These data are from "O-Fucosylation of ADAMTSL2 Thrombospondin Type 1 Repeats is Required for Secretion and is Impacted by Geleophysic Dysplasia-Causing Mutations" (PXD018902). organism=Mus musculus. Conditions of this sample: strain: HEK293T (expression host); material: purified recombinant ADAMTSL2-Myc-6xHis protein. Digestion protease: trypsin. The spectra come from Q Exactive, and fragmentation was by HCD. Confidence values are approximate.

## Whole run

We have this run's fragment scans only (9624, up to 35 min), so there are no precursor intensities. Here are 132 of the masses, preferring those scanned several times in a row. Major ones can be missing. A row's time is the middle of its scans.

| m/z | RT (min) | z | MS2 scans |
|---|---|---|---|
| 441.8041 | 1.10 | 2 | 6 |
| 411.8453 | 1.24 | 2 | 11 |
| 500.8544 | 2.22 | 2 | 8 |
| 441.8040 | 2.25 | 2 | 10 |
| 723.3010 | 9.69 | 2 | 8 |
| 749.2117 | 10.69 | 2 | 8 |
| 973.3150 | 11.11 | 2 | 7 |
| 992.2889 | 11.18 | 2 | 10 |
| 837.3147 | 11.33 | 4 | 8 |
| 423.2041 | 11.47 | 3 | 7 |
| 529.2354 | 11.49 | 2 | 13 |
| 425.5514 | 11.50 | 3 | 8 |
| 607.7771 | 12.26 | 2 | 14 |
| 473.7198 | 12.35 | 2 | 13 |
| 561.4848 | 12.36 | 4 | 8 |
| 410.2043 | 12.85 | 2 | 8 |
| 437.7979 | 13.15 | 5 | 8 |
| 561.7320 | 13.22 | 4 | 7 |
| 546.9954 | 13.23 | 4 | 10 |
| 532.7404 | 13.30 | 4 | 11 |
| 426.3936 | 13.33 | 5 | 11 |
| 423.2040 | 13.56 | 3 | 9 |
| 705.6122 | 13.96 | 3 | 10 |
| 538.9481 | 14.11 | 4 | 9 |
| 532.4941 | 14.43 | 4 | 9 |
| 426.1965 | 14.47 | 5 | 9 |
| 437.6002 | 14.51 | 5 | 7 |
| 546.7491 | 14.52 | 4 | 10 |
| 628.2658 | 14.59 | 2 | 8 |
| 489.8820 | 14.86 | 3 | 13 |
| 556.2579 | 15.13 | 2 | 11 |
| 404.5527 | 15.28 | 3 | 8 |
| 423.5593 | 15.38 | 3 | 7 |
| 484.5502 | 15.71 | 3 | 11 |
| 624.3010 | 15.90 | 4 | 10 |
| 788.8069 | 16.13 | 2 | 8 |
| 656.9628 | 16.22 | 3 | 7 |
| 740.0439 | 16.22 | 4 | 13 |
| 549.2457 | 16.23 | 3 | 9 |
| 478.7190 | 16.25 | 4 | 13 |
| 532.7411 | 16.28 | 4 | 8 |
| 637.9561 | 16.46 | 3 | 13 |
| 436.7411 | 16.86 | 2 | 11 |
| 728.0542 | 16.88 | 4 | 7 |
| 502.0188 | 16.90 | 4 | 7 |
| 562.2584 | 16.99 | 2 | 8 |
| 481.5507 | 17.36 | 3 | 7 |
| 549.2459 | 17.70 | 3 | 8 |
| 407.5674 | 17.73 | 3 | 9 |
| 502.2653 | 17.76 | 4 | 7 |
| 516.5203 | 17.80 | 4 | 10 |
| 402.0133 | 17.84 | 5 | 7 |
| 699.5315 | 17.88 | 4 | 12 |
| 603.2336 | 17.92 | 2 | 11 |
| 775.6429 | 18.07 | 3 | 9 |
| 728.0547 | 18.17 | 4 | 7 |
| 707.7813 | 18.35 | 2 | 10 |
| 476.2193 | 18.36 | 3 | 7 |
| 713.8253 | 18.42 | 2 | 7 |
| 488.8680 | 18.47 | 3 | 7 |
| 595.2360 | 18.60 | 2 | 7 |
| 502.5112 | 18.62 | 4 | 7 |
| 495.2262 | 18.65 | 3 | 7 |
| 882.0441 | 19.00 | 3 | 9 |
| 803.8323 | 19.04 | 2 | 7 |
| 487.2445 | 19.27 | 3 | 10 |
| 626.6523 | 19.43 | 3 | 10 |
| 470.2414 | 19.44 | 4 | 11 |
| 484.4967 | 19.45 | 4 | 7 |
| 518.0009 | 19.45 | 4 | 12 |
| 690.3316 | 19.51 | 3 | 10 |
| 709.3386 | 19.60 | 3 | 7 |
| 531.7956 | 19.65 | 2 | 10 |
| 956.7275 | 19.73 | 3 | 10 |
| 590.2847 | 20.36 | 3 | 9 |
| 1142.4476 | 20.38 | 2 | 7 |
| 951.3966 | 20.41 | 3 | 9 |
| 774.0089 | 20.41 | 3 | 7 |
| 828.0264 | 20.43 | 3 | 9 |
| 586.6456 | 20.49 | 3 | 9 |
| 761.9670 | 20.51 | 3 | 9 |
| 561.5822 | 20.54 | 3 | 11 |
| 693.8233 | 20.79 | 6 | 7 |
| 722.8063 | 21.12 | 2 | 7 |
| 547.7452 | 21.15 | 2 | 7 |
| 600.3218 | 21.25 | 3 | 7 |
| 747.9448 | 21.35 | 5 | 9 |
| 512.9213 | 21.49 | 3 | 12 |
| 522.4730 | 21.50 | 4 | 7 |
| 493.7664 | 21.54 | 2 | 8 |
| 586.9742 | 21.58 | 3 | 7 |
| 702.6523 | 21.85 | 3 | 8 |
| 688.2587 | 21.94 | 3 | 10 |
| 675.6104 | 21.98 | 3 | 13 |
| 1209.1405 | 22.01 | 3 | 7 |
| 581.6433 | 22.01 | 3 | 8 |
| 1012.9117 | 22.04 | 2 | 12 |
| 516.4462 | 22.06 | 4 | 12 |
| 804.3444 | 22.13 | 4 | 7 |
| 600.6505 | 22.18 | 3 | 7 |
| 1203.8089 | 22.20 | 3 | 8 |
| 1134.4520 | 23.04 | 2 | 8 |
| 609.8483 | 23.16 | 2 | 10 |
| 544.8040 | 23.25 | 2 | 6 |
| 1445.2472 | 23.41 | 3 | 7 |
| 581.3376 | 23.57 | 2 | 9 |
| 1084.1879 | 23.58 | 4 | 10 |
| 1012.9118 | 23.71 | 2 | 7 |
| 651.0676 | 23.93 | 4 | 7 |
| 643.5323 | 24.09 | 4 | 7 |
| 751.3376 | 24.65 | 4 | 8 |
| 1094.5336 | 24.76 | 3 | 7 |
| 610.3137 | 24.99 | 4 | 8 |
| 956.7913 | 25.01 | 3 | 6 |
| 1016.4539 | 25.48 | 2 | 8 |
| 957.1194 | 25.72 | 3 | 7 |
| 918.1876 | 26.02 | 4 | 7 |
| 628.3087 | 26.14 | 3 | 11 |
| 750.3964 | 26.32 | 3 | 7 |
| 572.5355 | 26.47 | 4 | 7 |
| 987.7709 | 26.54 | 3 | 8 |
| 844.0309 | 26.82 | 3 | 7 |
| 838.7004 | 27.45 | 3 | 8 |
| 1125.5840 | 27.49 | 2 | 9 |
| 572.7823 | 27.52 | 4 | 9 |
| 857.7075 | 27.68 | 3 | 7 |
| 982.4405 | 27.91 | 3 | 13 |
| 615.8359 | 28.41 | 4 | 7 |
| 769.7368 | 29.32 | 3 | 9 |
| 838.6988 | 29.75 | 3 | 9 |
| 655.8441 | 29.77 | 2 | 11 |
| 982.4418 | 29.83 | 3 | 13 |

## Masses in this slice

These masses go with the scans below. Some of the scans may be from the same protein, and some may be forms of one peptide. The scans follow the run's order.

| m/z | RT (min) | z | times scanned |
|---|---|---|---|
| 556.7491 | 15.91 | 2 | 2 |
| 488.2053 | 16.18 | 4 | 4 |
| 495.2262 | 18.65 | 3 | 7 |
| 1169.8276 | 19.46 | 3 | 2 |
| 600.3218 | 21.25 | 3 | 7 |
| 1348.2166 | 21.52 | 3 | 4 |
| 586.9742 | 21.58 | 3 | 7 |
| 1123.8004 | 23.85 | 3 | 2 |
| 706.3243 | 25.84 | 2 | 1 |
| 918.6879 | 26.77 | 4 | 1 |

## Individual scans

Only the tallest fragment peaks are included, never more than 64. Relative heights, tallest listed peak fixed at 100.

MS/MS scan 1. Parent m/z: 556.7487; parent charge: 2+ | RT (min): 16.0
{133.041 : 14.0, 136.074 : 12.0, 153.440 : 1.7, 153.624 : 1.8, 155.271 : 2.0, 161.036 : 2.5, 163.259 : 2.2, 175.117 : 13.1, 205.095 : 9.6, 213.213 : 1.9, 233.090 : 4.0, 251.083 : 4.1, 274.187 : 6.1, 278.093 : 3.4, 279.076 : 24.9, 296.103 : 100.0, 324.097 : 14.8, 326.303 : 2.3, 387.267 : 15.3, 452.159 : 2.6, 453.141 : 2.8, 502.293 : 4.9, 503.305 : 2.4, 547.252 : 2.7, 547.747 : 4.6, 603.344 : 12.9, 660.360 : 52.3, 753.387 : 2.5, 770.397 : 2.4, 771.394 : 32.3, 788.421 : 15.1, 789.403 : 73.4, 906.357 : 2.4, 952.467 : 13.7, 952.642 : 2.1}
Annotated peaks:
- 175.117: y1
- 274.187: y2
- 387.267: y3
- 502.293: y4
- 603.344: y5
- 660.360: y6
- 789.403: y7
- 952.467: y8
- 324.097: b2
- 453.141: b3
- 771.394: y7-H2O
- 133.041: a1
- 296.103: a2
- 547.747: precursor-H2O^2+
- 136.074: imm(Y)
Peptide call: C[Carbamidomethyl]YQ[Deamidated]GTDIVR
Confidence: 99%
Protein: ADAMTS-like protein 2 (Adamtsl2, Q7TSK7)

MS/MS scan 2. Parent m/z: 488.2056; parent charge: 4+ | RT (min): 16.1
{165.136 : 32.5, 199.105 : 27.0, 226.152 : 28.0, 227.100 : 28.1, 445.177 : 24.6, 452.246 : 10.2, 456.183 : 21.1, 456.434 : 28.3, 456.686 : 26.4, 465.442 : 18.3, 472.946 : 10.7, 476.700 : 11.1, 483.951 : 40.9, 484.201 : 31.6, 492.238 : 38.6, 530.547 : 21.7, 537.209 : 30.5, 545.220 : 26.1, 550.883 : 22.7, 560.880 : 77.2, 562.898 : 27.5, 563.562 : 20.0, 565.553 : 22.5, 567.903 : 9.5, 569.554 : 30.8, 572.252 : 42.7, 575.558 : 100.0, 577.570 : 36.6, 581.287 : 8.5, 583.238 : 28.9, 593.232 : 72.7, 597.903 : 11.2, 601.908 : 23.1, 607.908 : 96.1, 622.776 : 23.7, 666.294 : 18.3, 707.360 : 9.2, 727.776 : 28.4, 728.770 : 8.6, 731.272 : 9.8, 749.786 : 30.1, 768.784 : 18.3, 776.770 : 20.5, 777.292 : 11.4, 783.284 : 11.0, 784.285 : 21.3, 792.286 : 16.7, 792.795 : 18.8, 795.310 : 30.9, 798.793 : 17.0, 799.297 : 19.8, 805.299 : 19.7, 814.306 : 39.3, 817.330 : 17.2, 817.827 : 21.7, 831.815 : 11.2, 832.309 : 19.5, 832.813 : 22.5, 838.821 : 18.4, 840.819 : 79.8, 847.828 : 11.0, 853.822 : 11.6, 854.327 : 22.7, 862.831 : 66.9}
Annotated peaks:
- 707.360: y5
- 492.238: y7^2+
- 572.252: y8^2+
- 622.776: y9^2+
- 666.294: y10^2+
- 749.786: y11^2+
- 814.306: y12^2+
- 862.831: y13^2+
- 575.558: y13^3+
- 607.908: y14^3+
- 456.183: y14^4+
- 226.152: b2
- 452.246: b4
- 601.908: b14^3+
- 805.299: y12-H2O^2+
- 853.822: y13-H2O^2+
- 854.327: y13-NH3^2+
- 483.951: precursor-NH3^4+
- 456.434: y14^4+ isotope
- 456.686: y14^4+ 2nd isotope
- 484.201: precursor-NH3^4+ isotope
Peptide call: KPPEESTC[Carbamidomethyl]FERPC[Carbamidomethyl]FK and a calcium ion in place of two protons (+37.947 Da), position not fixed by the fragments
Confidence: 90%
Protein: ADAMTS-like protein 2 (Adamtsl2, Q7TSK7)

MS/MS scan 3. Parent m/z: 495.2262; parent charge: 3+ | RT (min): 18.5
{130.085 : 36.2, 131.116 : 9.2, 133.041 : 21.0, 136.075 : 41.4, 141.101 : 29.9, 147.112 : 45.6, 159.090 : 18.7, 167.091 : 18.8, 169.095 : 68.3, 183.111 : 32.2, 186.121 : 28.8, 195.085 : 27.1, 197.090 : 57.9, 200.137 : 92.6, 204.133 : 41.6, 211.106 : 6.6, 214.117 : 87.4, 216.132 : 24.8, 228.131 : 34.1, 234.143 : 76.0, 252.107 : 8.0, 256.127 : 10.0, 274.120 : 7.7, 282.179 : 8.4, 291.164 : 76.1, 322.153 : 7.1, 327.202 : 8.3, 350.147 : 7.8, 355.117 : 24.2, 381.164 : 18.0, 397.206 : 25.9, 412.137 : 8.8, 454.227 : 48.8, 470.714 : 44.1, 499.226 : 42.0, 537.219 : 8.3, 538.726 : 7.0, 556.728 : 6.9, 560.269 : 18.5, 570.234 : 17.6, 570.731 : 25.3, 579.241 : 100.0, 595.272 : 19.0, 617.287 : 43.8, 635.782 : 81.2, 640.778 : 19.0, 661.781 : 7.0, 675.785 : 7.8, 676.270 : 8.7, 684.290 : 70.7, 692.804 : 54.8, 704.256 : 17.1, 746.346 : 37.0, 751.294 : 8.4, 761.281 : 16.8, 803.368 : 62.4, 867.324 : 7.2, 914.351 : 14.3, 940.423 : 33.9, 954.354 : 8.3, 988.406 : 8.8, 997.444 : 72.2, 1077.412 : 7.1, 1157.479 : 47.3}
Annotated peaks:
- 147.112: y1
- 234.143: y2
- 397.206: y3
- 560.269: y4
- 746.346: y5
- 940.423: y6
- 470.714: y6^2+
- 997.444: y7
- 499.226: y7^2+
- 1157.479: y8
- 579.241: y8^2+
- 635.782: y9^2+
- 692.804: y10^2+
- 214.117: b2
- 327.202: b3
- 130.085: y1-NH3
- 216.132: y2-H2O
- 570.234: y8-H2O^2+
- 570.731: y8-NH3^2+
- 684.290: y10-NH3^2+
- 197.090: b2-NH3
- 186.121: a2
- 200.137: int NL-CO
- 228.131: int NL
- 252.107: int GH[Carbamidomethyl]
- 274.120: int LC[Carbamidomethyl]
- 322.153: int WY-CO
- 350.147: int WY
- 381.164: int H[Carbamidomethyl]W
- 412.137: int C[Carbamidomethyl]GH[Carbamidomethyl]
- 133.041: imm(C(cam))
- 136.075: imm(Y)
- 159.090: imm(W)
Peptide call: VNLC[Carbamidomethyl]GH[Carbamidomethyl]WYYSK
Confidence: 70%
Protein: ADAMTS-like protein 2 (Adamtsl2, Q7TSK7), if the peptide is right

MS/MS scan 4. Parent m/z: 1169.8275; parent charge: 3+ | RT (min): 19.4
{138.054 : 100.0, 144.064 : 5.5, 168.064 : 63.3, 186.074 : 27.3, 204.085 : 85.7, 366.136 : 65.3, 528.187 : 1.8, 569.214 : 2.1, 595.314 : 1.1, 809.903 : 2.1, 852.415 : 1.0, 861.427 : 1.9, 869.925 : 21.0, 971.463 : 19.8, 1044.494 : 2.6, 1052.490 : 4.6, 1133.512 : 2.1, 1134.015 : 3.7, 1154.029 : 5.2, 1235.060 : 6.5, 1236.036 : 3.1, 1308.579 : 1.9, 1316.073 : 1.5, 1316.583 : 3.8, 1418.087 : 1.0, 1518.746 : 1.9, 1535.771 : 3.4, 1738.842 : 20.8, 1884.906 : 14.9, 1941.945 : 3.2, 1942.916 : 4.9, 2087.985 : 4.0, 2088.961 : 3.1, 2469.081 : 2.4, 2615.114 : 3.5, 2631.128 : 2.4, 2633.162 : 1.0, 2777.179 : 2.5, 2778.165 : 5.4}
Annotated peaks: -
Peptide call: unassigned

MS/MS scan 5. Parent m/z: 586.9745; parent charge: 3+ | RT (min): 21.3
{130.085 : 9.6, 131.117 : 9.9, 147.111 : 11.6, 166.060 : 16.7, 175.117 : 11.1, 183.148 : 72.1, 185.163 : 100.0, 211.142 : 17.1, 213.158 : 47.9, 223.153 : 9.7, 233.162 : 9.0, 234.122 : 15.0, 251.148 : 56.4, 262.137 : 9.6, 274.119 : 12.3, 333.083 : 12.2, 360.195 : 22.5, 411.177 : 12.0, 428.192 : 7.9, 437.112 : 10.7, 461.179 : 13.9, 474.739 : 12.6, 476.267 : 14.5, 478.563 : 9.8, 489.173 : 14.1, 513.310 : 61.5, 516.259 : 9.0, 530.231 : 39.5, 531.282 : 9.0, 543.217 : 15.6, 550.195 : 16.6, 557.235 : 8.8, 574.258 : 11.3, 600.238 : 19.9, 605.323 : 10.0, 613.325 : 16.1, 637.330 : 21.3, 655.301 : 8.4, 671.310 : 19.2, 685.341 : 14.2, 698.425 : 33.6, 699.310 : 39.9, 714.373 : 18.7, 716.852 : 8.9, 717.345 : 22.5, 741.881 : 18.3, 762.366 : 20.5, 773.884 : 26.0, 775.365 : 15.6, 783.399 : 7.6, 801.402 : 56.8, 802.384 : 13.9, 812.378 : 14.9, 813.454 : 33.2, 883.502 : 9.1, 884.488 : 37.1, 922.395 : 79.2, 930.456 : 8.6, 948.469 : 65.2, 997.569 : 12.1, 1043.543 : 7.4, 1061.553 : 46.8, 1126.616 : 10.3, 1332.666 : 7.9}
Annotated peaks:
- 175.117: y1
- 513.310: y4
- 698.425: y6
- 813.454: y7
- 884.488: y8
- 997.569: y9
- 1126.616: y10
- 637.330: y11^2+
- 717.345: y12^2+
- 478.563: y12^3+
- 773.884: y13^2+
- 516.259: y13^3+
- 213.158: b2
- 685.341: y12-CH4SO^2+
- 741.881: y13-CH4SO^2+
- 185.163: a2
- 437.112: int C[Carbamidomethyl]M[Oxidation]E
- 550.195: int LC[Carbamidomethyl]M[Oxidation]E
Peptide call: LVLC[Carbamidomethyl]M[Oxidation]ELAN[Deamidated]GKPQIR
Confidence: 99%
Protein: ADAMTS-like protein 2 (Adamtsl2, Q7TSK7)

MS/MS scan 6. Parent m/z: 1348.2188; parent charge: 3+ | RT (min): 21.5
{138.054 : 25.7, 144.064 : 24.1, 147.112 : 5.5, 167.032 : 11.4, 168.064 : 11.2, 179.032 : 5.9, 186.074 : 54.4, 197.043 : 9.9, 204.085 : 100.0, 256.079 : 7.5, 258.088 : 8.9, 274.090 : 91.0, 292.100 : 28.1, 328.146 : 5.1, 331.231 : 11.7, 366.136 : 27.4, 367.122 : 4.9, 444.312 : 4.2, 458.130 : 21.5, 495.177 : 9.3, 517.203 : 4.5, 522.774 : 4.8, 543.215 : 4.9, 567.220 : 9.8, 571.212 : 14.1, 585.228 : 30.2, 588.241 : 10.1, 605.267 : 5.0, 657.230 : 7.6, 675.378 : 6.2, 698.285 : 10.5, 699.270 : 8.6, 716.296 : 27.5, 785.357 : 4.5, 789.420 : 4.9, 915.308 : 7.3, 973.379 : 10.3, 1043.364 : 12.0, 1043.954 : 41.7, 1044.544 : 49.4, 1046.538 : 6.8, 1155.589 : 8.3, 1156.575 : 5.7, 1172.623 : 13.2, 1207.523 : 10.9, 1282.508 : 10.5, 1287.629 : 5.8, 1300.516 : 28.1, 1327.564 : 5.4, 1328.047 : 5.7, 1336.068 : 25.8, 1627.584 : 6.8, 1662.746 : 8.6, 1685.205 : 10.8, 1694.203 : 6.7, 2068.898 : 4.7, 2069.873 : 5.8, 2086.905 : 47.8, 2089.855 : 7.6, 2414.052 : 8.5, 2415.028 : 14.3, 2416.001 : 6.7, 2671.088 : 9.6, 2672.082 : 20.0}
Annotated peaks: -
Peptide call: no peptide assigned

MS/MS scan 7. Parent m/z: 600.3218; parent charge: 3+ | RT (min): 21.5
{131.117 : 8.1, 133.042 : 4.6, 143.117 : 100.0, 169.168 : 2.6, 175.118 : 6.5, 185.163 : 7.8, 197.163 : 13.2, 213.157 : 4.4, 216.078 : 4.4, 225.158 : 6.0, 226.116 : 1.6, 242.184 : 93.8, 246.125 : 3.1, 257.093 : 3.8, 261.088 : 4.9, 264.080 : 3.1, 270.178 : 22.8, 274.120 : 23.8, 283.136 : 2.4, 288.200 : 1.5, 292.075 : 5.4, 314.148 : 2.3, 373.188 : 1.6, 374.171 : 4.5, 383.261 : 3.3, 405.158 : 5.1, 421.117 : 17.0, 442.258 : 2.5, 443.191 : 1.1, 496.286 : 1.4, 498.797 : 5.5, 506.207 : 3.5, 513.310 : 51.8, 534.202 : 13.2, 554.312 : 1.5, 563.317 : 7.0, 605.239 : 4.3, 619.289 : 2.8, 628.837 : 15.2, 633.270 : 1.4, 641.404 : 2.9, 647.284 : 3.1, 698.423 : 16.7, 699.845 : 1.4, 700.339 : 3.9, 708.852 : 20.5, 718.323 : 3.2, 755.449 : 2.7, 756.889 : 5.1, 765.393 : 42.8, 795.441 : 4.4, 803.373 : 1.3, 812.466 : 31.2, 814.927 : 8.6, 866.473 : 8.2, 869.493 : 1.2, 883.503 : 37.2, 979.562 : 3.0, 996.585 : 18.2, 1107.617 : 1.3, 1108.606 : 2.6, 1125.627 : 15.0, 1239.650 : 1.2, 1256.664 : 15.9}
Compared with scan 5, the neutral mass is about 40.04 Da heavier. Recurring here: scan 5's y1, y4 and y6.
Annotated peaks:
- 175.118: y1
- 288.200: y2
- 513.310: y4
- 641.404: y5
- 698.423: y6
- 812.466: y7
- 883.503: y8
- 442.258: y8^2+
- 996.585: y9
- 498.797: y9^2+
- 1125.627: y10
- 563.317: y10^2+
- 1256.664: y11
- 628.837: y11^2+
- 708.852: y12^2+
- 765.393: y13^2+
- 814.927: y14^2+
- 270.178: b2
- 383.261: b3
- 803.373: b6
- 496.286: y4-NH3
- 795.441: y7-NH3
- 866.473: y8-NH3
- 979.562: y9-NH3
- 1107.617: y10-H2O
- 1108.606: y10-NH3
- 554.312: y10-H2O^2+
- 1239.650: y11-NH3
- 699.845: y12-H2O^2+
- 700.339: y12-NH3^2+
- 143.117: a1
- 242.184: a2
- 185.163: int VL-CO
- 213.157: int VL
- 226.116: int PQ
- 246.125: int LC[Carbamidomethyl]-CO
- 261.088: int ME
- 264.080: int C[Carbamidomethyl]M-CO
- 274.120: int LC[Carbamidomethyl]
- 292.075: int C[Carbamidomethyl]M
- 373.188: int VLC[Carbamidomethyl]
- 374.171: int MEL
- 405.158: int LC[Carbamidomethyl]M
- 421.117: int C[Carbamidomethyl]ME
- 534.202: int LC[Carbamidomethyl]ME
- 133.042: imm(C(cam))
Peptide call: [Carbamidomethyl]-LVLC[Carbamidomethyl]MELANGKPQIR
Confidence: 85%
Protein: ADAMTS-like protein 2 (Adamtsl2, Q7TSK7)

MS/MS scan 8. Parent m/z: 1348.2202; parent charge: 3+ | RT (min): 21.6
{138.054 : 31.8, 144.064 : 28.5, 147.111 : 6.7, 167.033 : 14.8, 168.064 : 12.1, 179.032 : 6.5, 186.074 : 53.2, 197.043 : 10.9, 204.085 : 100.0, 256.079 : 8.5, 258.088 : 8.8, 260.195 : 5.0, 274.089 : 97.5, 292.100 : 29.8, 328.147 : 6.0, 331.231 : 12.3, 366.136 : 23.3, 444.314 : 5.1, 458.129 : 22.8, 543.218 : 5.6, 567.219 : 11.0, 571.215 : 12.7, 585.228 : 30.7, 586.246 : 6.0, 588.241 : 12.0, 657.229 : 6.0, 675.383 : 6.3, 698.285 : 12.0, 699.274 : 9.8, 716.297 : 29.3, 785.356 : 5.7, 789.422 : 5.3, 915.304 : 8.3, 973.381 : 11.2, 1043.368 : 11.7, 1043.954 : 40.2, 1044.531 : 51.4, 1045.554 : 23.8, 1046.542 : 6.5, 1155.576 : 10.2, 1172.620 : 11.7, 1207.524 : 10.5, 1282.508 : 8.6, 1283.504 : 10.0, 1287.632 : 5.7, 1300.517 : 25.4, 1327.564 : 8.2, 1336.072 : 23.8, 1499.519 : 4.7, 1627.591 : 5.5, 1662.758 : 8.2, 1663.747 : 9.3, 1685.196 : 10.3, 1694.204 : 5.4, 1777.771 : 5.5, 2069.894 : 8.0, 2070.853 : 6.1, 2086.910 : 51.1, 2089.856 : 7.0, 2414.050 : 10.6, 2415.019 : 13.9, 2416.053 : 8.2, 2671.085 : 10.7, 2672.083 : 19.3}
Annotated peaks: -
Peptide call: unknown

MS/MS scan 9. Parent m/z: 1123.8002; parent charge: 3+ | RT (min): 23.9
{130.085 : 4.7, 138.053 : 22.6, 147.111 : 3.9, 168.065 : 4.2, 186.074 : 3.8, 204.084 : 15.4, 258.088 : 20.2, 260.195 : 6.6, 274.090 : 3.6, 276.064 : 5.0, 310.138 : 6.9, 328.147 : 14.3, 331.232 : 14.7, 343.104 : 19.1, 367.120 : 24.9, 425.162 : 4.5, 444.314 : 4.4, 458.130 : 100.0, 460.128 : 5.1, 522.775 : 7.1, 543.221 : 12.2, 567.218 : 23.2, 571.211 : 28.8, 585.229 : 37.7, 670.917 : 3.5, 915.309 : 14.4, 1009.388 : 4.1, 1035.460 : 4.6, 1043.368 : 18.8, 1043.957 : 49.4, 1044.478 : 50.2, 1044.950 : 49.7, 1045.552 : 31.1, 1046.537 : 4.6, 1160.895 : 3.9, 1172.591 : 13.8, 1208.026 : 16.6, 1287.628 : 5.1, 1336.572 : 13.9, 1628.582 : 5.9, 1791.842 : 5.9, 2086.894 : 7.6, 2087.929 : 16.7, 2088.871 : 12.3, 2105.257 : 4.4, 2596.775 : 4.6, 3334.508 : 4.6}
Annotated peaks:
- 147.111: y1
- 260.195: y2
- 331.232: y3
- 444.314: y4
- 522.775: y10^2+
- 1172.591: y11
- 1287.628: y12
- 2086.894: y19
- 1043.957: y19^2+
- 343.104: b3
- 458.130: b4
- 571.211: b5
- 130.085: y1-NH3
- 543.221: a5
- 310.138: int PPD
- 328.147: int PTE
- 425.162: int PPDD
- 585.229: int PC[Carbamidomethyl]PTE
Peptide call: [Gln->pyro-Glu]-QAC[Carbamidomethyl]DLQPC[Carbamidomethyl]PTEPPDDSC[Carbamidomethyl]QDQPGTNC[Carbamidomethyl]ALAIK
Confidence: 90%
Protein: ADAMTS-like protein 2 (Adamtsl2, Q7TSK7)

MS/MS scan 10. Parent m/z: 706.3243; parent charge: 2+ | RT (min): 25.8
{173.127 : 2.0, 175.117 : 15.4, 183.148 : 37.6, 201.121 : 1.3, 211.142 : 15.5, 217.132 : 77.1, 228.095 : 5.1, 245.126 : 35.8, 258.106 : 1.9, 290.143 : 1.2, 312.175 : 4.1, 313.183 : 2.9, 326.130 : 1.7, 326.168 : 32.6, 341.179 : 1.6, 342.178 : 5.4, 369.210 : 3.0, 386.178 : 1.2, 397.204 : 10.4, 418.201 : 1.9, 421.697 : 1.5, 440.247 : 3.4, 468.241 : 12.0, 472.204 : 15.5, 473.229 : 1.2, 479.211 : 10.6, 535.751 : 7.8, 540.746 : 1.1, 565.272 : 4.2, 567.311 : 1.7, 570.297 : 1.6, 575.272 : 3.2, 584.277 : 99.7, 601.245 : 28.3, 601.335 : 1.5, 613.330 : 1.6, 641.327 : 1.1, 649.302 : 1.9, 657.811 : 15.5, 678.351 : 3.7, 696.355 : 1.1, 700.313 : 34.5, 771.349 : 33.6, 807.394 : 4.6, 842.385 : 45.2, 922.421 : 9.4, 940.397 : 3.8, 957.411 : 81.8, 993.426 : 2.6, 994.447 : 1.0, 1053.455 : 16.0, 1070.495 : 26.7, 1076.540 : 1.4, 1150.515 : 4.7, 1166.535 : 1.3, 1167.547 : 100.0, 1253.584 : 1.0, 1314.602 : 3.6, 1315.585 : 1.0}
Annotated peaks:
- 175.117: y1
- 312.175: y2
- 472.204: y3
- 601.245: y4
- 700.313: y5
- 771.349: y6
- 386.178: y6^2+
- 842.385: y7
- 421.697: y7^2+
- 957.411: y8
- 479.211: y8^2+
- 922.421: b9-H2O
- 258.106: int DAA
Peptide call: PYPPDAAVEC[Carbamidomethyl]HR
Confidence: 90%
Protein: Hemopexin (Hpx, Q91X72)

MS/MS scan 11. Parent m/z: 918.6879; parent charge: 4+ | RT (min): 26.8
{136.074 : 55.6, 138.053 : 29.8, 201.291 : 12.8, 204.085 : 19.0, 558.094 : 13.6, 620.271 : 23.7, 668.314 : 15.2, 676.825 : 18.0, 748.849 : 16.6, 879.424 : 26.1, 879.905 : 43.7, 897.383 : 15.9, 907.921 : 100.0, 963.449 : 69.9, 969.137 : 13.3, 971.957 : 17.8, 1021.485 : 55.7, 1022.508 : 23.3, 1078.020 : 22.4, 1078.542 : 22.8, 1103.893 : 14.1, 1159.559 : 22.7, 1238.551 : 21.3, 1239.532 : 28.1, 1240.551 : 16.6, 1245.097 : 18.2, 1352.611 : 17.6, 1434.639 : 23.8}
Annotated peaks: -
Peptide call: no confident match

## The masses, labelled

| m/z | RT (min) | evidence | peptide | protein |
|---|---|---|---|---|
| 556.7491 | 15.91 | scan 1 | C[Carbamidomethyl]YQ[Deamidated]GTDIVR | Adamtsl2 |
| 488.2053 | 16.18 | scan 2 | KPPEESTC[Carbamidomethyl]FERPC[Carbamidomethyl]FK plus a calcium ion in place of two protons (+37.947 Da), site not determined | Adamtsl2 |
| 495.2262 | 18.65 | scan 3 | VNLC[Carbamidomethyl]GH[Carbamidomethyl]WYYSK (uncertain) | Adamtsl2, if the peptide is right |
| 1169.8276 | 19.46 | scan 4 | unknown | - |
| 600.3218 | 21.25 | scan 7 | [Carbamidomethyl]-LVLC[Carbamidomethyl]MELANGKPQIR | Adamtsl2 |
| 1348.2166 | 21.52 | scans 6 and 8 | unknown | - |
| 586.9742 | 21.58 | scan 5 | LVLC[Carbamidomethyl]M[Oxidation]ELAN[Deamidated]GKPQIR | Adamtsl2 |
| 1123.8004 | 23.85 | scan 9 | [Gln->pyro-Glu]-QAC[Carbamidomethyl]DLQPC[Carbamidomethyl]PTEPPDDSC[Carbamidomethyl]QDQPGTNC[Carbamidomethyl]ALAIK | Adamtsl2 |
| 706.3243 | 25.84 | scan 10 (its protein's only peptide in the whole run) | PYPPDAAVEC[Carbamidomethyl]HR | Hpx (rests on one peptide) |
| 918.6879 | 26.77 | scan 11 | unknown | - |

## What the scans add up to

- Scans 1, 2, 5, 7 and 9: 4 peptides of ADAMTS-like protein 2 (Adamtsl2, Q7TSK7). These scans cover residues 824-838, 848-862, 886-894 and 906-935 of its 957 residues. Scan 3 may belong here too.